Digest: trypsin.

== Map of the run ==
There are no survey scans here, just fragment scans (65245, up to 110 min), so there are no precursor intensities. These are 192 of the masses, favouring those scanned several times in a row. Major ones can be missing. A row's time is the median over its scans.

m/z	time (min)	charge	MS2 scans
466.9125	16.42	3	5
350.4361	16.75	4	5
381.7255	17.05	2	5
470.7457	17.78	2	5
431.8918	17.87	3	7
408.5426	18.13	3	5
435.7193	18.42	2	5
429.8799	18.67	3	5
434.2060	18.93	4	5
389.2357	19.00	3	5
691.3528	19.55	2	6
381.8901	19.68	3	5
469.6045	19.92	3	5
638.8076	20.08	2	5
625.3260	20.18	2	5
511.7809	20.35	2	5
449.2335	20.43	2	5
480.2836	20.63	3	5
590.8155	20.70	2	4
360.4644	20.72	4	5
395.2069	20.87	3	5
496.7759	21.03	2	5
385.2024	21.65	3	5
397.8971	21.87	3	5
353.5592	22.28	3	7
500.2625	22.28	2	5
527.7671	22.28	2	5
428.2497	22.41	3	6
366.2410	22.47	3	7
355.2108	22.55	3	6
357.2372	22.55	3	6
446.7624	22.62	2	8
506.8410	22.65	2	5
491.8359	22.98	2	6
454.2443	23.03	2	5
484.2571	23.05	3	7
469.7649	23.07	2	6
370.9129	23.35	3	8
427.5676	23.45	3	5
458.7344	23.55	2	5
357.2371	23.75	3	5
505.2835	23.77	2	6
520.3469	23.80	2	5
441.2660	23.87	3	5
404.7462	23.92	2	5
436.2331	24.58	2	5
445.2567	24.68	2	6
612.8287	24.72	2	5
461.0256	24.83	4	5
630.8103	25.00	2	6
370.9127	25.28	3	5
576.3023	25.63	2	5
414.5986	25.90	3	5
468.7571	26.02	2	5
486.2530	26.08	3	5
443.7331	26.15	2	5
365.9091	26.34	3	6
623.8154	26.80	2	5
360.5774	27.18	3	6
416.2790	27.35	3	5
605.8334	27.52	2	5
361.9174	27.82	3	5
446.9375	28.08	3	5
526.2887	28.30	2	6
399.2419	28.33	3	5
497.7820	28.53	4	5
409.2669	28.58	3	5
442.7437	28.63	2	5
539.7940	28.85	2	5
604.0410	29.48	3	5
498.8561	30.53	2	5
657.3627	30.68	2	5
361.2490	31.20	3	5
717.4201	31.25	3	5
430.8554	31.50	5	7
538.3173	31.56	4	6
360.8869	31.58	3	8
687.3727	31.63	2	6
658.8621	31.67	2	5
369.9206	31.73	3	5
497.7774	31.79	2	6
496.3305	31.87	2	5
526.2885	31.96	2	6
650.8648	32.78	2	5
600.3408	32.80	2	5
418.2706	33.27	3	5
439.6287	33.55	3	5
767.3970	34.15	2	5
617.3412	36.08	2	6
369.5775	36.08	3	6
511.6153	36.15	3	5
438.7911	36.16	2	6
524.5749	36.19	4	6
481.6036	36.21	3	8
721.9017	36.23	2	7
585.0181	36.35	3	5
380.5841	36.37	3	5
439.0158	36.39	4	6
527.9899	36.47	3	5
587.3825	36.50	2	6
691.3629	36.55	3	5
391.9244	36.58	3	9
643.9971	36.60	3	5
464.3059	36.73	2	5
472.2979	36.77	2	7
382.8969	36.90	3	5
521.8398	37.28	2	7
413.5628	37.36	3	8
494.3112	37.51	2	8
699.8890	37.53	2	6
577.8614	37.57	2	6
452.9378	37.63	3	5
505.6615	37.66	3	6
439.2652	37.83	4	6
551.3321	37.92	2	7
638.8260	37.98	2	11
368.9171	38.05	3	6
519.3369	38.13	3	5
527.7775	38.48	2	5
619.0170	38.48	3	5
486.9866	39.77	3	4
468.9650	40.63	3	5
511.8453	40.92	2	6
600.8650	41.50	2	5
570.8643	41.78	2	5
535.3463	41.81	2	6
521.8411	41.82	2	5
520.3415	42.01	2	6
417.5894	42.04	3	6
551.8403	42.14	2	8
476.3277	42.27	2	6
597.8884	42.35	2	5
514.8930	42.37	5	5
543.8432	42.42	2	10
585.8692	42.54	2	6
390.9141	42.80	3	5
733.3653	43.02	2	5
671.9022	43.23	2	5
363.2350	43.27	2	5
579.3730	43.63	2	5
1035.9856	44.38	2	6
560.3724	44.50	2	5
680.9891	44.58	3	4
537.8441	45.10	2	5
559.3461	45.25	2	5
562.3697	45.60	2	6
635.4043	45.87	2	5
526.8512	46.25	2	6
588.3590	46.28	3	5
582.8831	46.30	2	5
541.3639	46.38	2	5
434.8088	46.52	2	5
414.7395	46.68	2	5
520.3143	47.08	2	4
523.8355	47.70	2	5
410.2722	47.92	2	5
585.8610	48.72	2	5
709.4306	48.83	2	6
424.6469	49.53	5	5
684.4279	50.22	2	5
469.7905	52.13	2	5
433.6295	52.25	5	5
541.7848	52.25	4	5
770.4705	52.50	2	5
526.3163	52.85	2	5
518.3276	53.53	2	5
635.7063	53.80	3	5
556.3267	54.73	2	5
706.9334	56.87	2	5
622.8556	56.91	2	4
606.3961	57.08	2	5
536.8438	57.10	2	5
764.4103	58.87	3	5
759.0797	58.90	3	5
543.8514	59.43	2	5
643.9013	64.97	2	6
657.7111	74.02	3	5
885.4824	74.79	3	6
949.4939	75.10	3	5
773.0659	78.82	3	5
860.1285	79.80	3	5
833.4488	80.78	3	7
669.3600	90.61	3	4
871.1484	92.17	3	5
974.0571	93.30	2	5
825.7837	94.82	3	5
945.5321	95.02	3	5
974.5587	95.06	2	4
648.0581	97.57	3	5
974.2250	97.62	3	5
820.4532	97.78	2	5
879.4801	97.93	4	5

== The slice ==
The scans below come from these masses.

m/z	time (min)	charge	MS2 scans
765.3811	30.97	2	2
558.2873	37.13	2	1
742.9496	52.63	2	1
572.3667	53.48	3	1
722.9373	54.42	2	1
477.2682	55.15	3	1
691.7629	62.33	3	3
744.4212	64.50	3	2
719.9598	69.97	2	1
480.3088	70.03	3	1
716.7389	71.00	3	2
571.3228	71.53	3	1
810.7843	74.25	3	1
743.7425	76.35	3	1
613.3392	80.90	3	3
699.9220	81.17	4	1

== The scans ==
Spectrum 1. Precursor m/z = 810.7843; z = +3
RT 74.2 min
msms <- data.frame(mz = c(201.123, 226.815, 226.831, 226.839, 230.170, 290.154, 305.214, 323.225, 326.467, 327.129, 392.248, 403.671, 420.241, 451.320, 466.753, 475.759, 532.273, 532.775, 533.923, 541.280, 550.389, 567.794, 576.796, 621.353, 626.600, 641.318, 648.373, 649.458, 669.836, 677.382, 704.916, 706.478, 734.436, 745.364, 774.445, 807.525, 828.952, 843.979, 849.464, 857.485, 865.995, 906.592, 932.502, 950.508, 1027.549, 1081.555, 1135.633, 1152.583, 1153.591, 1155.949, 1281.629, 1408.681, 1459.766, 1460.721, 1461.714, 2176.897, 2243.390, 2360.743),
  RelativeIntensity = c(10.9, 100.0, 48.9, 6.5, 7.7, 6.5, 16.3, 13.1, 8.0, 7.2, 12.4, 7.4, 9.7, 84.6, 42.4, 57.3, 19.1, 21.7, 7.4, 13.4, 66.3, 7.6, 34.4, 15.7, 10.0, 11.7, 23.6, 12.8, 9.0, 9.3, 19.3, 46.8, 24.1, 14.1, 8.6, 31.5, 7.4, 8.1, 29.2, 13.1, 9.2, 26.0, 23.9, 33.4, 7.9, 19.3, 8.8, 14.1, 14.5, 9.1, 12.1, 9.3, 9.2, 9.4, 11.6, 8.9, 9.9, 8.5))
Interpreted peaks:
201.123  internal VT
305.214  whole tag
392.248  b1
451.320  y1
550.389  y2
621.353  b3
649.458  y3
706.478  y4
734.436  b4
807.525  y5
849.464  b5
906.592  y6
932.502  b6-H2O
950.508  b6
1081.555  b7
1152.583  b8
1153.591  b8+i
1281.629  b9
Candidate: [+304.2071]-SQTLDTMAEGSVVTGVVK[+304.2071]
Posterior probability: 99%

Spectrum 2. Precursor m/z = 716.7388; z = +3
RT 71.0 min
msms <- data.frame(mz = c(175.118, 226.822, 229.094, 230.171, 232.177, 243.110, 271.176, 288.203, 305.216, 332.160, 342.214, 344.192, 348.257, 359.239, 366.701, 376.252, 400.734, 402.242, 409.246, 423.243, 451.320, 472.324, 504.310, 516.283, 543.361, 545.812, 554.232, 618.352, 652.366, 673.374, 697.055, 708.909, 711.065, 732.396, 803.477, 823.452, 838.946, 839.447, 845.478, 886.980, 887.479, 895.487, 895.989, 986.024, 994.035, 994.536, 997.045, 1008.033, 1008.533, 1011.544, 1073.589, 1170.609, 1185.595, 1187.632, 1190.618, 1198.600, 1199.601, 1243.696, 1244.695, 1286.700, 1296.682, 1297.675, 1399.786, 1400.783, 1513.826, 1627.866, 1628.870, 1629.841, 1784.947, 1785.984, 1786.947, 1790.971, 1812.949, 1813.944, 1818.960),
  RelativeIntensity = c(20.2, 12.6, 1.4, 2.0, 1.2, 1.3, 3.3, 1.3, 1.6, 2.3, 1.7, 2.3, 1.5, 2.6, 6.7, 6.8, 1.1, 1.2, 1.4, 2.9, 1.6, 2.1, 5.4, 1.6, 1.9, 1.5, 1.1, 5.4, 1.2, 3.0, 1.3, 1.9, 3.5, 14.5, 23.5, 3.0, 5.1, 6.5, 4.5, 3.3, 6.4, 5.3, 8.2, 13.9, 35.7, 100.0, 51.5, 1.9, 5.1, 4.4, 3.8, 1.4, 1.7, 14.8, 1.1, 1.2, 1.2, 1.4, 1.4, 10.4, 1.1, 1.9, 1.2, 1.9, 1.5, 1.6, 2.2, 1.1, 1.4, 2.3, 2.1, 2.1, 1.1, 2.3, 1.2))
Interpreted peaks:
175.118  y1
271.176  y2-NH3
288.203  y2
305.216  whole tag
332.160  internal PYA
342.214  y3-NH3
348.257  a1
359.239  y3
376.252  b1
402.242  y7^2
472.324  y4
504.310  b2
516.283  internal PYALA
543.361  y5
545.812  y9^2
618.352  b3
652.366  y11^2
673.374  b9^2
708.909  y12^2
711.065  precursor-NH3^3
732.396  b4
803.477  y7
838.946  b12^2
839.447  b12^2+i
845.478  b5
886.980  y15^2
887.479  y15^2+i
895.487  b13^2
895.989  b13^2+i
1073.589  y9-NH3
1187.632  y10-NH3
1286.700  y11-NH3
1399.786  y12-NH3
1400.783  y12-NH3+i
1513.826  y13-NH3
1627.866  y14-NH3
1628.870  y14-NH3+i
Candidate: [+304.2071]-AQNNIVNMRPYALALR
Posterior probability: 99%

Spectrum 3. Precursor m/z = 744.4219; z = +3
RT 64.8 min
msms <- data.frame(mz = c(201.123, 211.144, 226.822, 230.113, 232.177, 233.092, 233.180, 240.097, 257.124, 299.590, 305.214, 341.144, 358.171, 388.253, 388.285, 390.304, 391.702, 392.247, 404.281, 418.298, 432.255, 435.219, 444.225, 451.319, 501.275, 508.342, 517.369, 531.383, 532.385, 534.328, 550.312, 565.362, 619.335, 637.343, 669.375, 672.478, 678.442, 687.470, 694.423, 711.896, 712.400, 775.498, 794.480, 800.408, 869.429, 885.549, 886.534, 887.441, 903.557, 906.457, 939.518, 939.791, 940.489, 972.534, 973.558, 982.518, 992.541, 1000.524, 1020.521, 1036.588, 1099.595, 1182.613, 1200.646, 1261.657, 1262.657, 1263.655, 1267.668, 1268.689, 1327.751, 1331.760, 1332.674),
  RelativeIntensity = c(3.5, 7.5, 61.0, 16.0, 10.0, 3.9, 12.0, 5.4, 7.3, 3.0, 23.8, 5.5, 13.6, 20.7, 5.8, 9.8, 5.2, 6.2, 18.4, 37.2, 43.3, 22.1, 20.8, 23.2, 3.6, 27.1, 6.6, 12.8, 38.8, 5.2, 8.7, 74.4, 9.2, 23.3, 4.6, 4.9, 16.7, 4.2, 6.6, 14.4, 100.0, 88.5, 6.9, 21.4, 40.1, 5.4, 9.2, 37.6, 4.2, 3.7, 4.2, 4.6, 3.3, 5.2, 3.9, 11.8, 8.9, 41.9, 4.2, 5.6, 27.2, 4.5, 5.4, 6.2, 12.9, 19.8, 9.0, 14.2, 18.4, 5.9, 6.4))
Interpreted peaks:
201.123  internal SL
211.144  internal PL
230.113  internal TQ
257.124  internal QQ
305.214  whole tag
358.171  internal TQQ
388.253  y5^2
392.247  b1
451.319  y1
508.342  y2
550.312  b3
565.362  y3
619.335  b4-H2O
637.343  b4
678.442  y4
775.498  y5
800.408  b5
869.429  b6-H2O
886.534  y6-NH3
887.441  b6
903.557  y6
972.534  a7
982.518  b7-H2O
1000.524  b7
1099.595  b8
1200.646  b9
Candidate: [+304.2071]-STGSYSLVTQQPLGGK[+304.2071]
Posterior probability: 99%

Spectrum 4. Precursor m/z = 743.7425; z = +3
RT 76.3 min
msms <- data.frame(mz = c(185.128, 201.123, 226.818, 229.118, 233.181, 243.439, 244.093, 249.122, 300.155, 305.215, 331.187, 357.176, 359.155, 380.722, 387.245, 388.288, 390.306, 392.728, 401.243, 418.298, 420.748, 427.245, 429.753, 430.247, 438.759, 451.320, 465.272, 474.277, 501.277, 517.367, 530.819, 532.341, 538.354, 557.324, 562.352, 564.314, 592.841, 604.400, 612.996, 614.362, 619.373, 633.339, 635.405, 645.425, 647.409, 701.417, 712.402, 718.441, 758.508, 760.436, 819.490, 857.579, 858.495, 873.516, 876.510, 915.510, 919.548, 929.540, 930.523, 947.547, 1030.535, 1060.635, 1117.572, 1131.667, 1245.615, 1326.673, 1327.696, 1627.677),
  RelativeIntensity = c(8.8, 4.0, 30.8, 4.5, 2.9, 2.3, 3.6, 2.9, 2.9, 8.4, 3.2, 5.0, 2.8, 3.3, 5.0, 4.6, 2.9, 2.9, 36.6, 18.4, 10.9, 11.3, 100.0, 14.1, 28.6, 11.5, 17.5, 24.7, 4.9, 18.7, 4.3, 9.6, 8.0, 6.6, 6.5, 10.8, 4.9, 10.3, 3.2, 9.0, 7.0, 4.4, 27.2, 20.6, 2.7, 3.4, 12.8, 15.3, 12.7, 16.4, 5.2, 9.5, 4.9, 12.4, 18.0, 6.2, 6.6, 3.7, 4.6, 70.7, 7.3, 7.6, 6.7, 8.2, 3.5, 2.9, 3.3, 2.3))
Interpreted peaks:
305.215  whole tag
451.320  y1
538.354  y2
564.314  b3
635.405  y3
760.436  b5
873.516  b6
Candidate: [+304.2071]-GMAPVLFTDTQEPSK[+304.2071]
Posterior probability: 90%

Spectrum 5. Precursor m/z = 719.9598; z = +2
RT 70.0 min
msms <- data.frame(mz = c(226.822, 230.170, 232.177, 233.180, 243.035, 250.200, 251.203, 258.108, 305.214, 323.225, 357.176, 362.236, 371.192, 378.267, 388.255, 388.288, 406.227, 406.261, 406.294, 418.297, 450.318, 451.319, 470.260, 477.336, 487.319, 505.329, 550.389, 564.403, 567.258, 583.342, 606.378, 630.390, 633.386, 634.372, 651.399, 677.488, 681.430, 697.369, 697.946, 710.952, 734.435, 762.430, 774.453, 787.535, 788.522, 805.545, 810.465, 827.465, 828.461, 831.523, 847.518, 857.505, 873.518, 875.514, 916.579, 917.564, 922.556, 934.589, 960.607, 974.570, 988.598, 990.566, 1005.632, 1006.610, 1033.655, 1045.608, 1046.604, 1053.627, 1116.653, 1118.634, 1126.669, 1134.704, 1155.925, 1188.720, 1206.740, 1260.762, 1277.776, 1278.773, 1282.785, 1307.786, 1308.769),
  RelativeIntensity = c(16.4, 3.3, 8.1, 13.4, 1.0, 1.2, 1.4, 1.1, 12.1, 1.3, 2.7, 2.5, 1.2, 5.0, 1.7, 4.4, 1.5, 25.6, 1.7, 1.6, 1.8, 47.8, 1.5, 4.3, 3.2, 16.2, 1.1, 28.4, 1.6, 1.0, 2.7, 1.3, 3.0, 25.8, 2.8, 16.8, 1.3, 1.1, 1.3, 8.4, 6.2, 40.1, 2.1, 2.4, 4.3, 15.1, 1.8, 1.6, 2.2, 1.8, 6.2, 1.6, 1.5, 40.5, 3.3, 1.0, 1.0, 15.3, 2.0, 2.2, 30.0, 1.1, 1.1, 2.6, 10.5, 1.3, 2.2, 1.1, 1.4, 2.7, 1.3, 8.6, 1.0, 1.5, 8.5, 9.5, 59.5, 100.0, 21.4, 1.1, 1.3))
Interpreted peaks:
258.108  internal EQ
305.214  whole tag
357.176  internal VEQ
371.192  internal EQL
378.267  a1
406.261  b1
451.319  y1
470.260  internal VEQL
477.336  a2
487.319  b2-H2O
505.329  b2
564.403  y2
606.378  a3
634.372  b3
677.488  y3
710.952  precursor-H2O^2
734.435  a4
762.430  b4
787.535  y4-H2O
788.522  y4-NH3
805.545  y4
847.518  a5
857.505  b5-H2O
875.514  b5
916.579  y5-H2O
917.564  y5-NH3
934.589  y5
960.607  a6
988.598  b6
1033.655  y6
Candidate: [+304.2071]-TVEQLLK[+304.2071]
Posterior probability: 99%

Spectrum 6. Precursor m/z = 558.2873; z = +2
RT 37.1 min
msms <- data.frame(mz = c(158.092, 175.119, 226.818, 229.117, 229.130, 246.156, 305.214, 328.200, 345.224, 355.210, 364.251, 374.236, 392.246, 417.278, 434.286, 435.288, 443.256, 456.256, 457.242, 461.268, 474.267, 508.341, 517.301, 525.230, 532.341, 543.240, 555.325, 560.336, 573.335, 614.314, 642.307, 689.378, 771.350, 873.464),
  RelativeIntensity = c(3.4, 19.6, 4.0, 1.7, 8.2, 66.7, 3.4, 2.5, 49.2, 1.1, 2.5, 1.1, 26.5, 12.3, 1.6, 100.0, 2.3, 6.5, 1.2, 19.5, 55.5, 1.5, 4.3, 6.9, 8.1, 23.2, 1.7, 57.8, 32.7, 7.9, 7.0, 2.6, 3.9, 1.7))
Interpreted peaks:
158.092  y1-NH3
175.119  y1
229.117  internal VE
229.130  y2-NH3
246.156  y2
305.214  whole tag
328.200  y3-NH3
345.224  y3
364.251  a1
392.246  b1
456.256  y4-H2O
457.242  y4-NH3
474.267  y4
525.230  b2-H2O
543.240  b2
555.325  y5-H2O
573.335  y5
614.314  a3
642.307  b3
771.350  b4
Candidate: [+304.2071]-SC[+47.9847]VEVAR
Posterior probability: 90%

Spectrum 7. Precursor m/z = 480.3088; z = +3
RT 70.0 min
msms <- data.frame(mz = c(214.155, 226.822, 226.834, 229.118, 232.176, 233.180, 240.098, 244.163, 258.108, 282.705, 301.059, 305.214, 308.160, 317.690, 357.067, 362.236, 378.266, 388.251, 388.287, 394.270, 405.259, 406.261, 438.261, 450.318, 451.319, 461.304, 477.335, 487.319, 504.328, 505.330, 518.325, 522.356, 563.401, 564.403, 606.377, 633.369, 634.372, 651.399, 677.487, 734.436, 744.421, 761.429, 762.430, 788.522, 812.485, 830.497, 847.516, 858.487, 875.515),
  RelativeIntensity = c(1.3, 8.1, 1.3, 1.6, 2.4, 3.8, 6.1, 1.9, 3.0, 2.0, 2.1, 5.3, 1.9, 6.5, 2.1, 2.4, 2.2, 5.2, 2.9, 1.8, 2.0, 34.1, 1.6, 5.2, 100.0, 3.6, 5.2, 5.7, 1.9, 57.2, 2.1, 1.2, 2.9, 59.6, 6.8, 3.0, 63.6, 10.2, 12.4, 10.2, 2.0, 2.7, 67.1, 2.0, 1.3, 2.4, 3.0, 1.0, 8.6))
The same neutral mass as scan 5, at another charge and at about the same time. Recurring here: that scan's b1, b2, b3, b4, b5, y1, y2 and y3.
Interpreted peaks:
229.118  internal VE
240.098  internal EQ-H2O
258.108  internal EQ
282.705  y2^2
305.214  whole tag
378.266  a1
406.261  b1
451.319  y1
477.335  a2
487.319  b2-H2O
505.330  b2
564.403  y2
606.377  a3
634.372  b3
677.487  y3
734.436  a4
744.421  b4-H2O
762.430  b4
788.522  y4-NH3
847.516  a5
858.487  b5-NH3
875.515  b5
Candidate: [+304.2071]-TVEQLLK[+304.2071]
Posterior probability: 99%

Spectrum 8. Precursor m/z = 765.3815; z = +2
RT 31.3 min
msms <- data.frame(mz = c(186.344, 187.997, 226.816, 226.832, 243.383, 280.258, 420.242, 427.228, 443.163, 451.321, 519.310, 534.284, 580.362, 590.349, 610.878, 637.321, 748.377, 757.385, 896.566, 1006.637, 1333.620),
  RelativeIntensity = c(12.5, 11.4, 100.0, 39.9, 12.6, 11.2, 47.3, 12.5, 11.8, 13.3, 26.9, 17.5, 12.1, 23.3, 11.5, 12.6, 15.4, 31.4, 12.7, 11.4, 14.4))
Interpreted peaks: no assignments
Candidate: none found

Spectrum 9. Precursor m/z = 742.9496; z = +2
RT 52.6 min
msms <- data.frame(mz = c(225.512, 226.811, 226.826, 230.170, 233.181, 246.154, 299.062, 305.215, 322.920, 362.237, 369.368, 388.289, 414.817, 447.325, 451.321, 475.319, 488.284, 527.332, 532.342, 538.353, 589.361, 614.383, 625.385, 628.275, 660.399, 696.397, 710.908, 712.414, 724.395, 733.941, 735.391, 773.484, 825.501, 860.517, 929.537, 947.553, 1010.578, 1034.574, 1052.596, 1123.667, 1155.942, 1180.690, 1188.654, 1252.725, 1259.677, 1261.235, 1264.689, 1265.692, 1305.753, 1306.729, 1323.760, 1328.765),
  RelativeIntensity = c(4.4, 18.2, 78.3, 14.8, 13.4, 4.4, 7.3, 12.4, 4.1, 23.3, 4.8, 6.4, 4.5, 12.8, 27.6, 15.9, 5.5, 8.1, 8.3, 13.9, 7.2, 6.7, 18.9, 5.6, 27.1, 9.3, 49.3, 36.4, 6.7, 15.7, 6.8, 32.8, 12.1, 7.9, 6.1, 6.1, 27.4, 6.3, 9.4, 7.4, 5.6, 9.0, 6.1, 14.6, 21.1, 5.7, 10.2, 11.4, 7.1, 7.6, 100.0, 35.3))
Interpreted peaks:
305.215  whole tag
362.237  b1
447.325  a2
451.321  y1
475.319  b2
532.342  b3
538.353  y2
589.361  b4
625.385  y3
660.399  b5
712.414  y4
733.941  precursor-H2O^2
773.484  b6
825.501  y5
860.517  b7
929.537  b8-H2O
947.553  b8
1010.578  y8
1034.574  b9
1123.667  y9
Candidate: [+304.2071]-GIGGAISSSK[+304.2071]
Posterior probability: 99%

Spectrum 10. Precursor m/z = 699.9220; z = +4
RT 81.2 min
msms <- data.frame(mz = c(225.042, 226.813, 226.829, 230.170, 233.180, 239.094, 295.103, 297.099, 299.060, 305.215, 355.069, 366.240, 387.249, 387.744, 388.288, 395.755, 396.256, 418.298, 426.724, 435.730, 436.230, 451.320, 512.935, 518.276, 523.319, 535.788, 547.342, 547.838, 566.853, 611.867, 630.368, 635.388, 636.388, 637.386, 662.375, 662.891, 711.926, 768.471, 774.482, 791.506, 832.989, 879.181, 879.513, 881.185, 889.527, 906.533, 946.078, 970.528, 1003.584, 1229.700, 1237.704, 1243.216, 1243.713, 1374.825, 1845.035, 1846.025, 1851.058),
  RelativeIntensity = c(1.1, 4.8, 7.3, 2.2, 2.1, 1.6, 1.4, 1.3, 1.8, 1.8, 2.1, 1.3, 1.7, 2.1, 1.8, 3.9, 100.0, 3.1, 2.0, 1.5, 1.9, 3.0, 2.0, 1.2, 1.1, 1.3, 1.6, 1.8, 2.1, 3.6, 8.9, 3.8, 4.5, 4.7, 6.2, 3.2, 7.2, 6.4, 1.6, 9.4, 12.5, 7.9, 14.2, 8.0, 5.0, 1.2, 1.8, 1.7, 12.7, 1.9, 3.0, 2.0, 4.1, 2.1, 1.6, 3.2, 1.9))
Interpreted peaks:
305.215  whole tag
387.249  y4-H2O^2
387.744  y4-NH3^2
396.256  y4^2
418.298  b1
547.342  b2
547.838  b4^2
566.853  y7^2
611.867  b5^2
711.926  b7^2
768.471  b8^2
774.482  y4-NH3
791.506  y4
832.989  b9^2
889.527  b10^2
906.533  y5
946.078  b11^2
1003.584  b12^2
1374.825  y9
Candidate: [+304.2071]-LEDK[+304.2071]QTVLEIIDPSK[+304.2071]R
Posterior probability: 99%

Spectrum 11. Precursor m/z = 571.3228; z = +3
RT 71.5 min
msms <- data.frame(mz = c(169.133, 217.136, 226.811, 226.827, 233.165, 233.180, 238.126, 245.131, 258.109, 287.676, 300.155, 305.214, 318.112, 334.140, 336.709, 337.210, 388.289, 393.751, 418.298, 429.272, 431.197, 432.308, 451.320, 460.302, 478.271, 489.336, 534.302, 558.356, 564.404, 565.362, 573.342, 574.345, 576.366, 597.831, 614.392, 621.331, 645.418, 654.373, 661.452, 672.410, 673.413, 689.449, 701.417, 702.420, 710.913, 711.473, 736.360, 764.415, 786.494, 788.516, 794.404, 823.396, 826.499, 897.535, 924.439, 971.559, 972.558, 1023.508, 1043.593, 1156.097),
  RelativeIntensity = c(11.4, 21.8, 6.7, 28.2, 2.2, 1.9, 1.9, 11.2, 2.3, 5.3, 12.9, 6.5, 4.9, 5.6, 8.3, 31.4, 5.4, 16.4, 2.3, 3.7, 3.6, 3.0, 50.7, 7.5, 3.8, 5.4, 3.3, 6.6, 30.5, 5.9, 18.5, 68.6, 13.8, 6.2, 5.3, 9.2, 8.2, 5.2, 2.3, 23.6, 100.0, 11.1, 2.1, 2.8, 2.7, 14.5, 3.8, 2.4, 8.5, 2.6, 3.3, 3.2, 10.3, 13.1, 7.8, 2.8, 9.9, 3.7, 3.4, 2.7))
Interpreted peaks:
305.214  whole tag
489.336  b2
534.302  y4
558.356  b3-H2O
576.366  b3
621.331  y5
661.452  a4
689.449  b4
736.360  y6
788.516  b5
823.396  y7
924.439  y8
1023.508  y9
Candidate: [+304.2071]-ALSIVTSDSPVYR
Posterior probability: 90%

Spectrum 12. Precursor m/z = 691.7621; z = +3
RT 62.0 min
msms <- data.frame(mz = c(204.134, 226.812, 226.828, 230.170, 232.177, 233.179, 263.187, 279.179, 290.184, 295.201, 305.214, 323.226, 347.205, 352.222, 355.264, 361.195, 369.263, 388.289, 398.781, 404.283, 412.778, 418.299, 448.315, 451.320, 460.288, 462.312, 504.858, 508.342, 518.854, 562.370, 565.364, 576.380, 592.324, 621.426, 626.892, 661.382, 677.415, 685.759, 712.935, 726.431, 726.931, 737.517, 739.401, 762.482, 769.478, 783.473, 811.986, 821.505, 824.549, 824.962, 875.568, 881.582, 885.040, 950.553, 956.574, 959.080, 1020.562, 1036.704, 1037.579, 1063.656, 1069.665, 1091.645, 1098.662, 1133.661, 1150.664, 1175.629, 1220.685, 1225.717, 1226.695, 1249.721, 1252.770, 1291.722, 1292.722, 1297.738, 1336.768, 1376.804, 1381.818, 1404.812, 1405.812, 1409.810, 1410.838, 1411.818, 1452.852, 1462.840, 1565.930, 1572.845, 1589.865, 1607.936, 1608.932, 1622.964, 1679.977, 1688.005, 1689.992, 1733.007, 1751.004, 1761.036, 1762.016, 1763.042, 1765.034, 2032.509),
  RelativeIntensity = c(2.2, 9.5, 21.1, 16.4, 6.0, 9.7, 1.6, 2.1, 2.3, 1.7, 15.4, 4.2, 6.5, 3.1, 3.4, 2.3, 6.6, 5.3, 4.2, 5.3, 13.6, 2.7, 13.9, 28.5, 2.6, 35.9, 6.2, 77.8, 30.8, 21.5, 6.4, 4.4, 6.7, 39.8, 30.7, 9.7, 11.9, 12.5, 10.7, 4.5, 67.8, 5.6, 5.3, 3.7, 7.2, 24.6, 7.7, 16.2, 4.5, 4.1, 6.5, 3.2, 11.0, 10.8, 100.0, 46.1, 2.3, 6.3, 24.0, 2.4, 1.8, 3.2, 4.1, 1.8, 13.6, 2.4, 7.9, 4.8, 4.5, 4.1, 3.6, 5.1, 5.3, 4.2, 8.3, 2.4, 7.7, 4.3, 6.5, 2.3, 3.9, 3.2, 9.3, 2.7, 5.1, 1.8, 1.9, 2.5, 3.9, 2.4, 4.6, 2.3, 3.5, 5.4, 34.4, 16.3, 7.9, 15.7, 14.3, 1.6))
Interpreted peaks:
305.214  whole tag
369.263  b1^2
412.778  b2^2
451.320  y1
462.312  b3^2
508.342  y2
518.854  b4^2
562.370  b5^2
621.426  y3
626.892  b6^2
685.759  precursor-H2O^3
726.931  b8^2
737.517  b1
783.473  b9^2
811.986  b10^2
821.505  y5
824.549  b2
950.553  y6
1020.562  y7-NH3
1036.704  b4
1037.579  y7
1150.664  y8
1252.770  b6
1336.768  y10
1381.818  b7
1452.852  b8
1565.930  b9
1622.964  b10
Candidate: [+304.2071]-K[+304.2071]SVLSEEALGK[+304.2071]
Posterior probability: 99%

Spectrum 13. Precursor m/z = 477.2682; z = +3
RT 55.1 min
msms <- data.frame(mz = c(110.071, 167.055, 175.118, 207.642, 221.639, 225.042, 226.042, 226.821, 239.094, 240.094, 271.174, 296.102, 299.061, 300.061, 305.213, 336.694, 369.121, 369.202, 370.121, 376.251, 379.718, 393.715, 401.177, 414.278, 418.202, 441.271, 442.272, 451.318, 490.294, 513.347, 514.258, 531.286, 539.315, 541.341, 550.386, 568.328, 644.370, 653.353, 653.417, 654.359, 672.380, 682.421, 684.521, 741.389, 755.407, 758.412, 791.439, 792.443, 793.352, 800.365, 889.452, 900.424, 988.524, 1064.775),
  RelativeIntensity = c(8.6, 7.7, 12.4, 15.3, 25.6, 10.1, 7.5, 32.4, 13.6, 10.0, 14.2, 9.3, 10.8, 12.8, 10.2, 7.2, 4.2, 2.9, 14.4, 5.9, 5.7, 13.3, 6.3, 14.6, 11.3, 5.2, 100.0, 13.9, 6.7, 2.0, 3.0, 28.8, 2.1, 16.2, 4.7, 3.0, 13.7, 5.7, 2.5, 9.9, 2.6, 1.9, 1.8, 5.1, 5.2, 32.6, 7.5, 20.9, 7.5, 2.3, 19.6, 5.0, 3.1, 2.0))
Interpreted peaks:
110.071  H immonium
175.118  y1
221.639  b1^2
271.174  b2^2
305.213  whole tag
336.694  b3^2
393.715  b4^2
401.177  y3-NH3
414.278  a1
418.202  y3
442.272  b1
513.347  a2
514.258  y4-NH3
531.286  y4
541.341  b2
644.370  y5
672.380  b3
741.389  y6-NH3
758.412  y6
889.452  y7
988.524  y8
Candidate: [+304.2071]-HVMNILNER
Posterior probability: 99%

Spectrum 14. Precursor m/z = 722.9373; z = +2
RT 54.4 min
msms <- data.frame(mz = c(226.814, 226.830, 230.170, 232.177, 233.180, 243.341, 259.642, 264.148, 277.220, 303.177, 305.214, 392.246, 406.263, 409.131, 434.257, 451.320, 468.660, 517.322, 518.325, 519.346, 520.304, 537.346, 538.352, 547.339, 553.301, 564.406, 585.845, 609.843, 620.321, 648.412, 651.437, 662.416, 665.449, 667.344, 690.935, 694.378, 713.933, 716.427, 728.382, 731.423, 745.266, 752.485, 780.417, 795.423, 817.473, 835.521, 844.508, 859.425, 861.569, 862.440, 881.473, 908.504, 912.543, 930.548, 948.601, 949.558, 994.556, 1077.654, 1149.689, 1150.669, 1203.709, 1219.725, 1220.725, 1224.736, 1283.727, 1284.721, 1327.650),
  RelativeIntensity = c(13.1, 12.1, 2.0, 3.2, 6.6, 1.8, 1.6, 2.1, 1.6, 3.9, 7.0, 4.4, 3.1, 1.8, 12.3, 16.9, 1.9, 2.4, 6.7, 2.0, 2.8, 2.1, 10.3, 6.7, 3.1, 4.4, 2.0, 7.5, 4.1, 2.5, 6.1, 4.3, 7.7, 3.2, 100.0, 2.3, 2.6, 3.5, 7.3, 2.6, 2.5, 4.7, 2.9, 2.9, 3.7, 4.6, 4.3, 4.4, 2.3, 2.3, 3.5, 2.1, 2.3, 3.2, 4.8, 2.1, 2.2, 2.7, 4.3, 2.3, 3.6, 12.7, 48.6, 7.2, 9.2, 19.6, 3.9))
Interpreted peaks:
305.214  whole tag
392.246  b1
451.320  y1
520.304  b2
564.406  y2
665.449  y3
667.344  b3
690.935  precursor-CH4SO^2
713.933  precursor-H2O^2
716.427  b4-CH4SO
780.417  b4
817.473  b5-CH4SO
861.569  y5-CH4SO
881.473  b5
994.556  b6
Candidate: [+304.2071]-SQM[+15.9949]ITLK[+304.2071]
Posterior probability: 90%

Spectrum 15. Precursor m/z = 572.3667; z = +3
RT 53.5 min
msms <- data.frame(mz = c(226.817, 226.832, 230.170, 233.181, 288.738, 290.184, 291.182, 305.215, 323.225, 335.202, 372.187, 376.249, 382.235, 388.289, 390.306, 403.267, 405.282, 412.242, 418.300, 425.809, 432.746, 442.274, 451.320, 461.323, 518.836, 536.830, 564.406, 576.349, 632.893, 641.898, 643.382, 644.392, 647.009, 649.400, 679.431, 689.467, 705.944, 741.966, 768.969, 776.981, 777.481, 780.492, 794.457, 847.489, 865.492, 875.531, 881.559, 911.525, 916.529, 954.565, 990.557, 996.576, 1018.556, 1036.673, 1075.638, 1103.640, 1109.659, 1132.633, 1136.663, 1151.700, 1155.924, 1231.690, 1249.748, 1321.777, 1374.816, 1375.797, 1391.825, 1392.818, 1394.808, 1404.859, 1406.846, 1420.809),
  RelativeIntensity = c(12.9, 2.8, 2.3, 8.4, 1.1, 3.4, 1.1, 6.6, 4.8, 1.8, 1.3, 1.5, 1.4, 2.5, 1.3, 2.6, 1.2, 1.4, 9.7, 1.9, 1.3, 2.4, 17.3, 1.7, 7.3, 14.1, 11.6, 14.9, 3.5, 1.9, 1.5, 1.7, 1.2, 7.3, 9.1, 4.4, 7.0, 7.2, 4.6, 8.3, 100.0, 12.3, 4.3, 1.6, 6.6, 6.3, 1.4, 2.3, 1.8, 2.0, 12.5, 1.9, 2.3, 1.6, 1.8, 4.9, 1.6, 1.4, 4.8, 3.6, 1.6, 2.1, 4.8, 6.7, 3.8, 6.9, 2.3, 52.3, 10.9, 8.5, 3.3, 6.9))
Interpreted peaks:
305.215  whole tag
390.306  a1
418.300  b1
425.809  b2^2
451.320  y1
461.323  b3^2
518.836  b4^2
564.406  y2
576.349  b5^2
632.893  b6^2
649.400  y6^2
679.431  y3
794.457  y4
847.489  y5-H2O
865.492  y5
1036.673  b4
1151.700  b5
Candidate: [+304.2071]-IK[+304.2071]ADDIK[+304.2071]
Posterior probability: 95%

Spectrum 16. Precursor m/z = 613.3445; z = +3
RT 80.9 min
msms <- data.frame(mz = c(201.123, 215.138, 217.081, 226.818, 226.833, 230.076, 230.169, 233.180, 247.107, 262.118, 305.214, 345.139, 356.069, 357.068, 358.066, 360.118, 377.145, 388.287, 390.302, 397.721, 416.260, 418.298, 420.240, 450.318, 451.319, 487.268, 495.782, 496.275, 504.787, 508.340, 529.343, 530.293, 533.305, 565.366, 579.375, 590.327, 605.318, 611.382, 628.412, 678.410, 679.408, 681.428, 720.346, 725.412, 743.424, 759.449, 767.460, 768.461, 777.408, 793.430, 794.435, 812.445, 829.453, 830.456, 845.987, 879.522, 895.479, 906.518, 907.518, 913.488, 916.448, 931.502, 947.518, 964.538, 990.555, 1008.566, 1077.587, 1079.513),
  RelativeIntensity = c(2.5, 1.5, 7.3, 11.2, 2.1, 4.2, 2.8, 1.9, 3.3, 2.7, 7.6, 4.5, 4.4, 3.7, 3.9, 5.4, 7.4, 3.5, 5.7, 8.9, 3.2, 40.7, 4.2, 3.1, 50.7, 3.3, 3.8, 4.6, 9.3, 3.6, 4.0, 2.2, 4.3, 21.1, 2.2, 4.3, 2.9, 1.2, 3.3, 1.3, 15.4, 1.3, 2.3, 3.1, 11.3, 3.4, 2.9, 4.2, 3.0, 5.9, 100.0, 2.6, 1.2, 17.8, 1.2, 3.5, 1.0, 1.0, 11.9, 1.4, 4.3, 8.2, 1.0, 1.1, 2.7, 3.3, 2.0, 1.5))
Interpreted peaks:
215.138  internal LT
217.081  internal SE
230.076  internal ND
262.118  internal FN
305.214  whole tag
377.145  internal FND
390.302  a1
418.298  b1
451.319  y1
565.366  b2
679.408  b3
725.412  y3-H2O
743.424  y3
777.408  b4-NH3
794.435  b4
812.445  y4-H2O
830.456  y4
879.522  a5
907.518  b5
913.488  y5-H2O
931.502  y5
990.555  b6-H2O
1008.566  b6
1077.587  b7-H2O
Candidate: [+304.2071]-IFNDLTSEYK[+304.2071]
Posterior probability: 99%

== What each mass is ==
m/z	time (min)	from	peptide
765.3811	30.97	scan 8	unlabelled
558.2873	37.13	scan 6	[+304.2071]-SC[+47.9847]VEVAR
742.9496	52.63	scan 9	[+304.2071]-GIGGAISSSK[+304.2071]
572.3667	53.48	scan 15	[+304.2071]-IK[+304.2071]ADDIK[+304.2071]
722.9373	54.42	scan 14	[+304.2071]-SQM[+15.9949]ITLK[+304.2071]
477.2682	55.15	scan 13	[+304.2071]-HVMNILNER
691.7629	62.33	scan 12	[+304.2071]-K[+304.2071]SVLSEEALGK[+304.2071]
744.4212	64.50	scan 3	[+304.2071]-STGSYSLVTQQPLGGK[+304.2071]
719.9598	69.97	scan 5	[+304.2071]-TVEQLLK[+304.2071]
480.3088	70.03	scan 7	[+304.2071]-TVEQLLK[+304.2071]
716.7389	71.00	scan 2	[+304.2071]-AQNNIVNMRPYALALR
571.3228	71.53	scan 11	[+304.2071]-ALSIVTSDSPVYR
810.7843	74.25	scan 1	[+304.2071]-SQTLDTMAEGSVVTGVVK[+304.2071]
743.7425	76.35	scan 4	[+304.2071]-GMAPVLFTDTQEPSK[+304.2071]
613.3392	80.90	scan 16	[+304.2071]-IFNDLTSEYK[+304.2071]
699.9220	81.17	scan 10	[+304.2071]-LEDK[+304.2071]QTVLEIIDPSK[+304.2071]R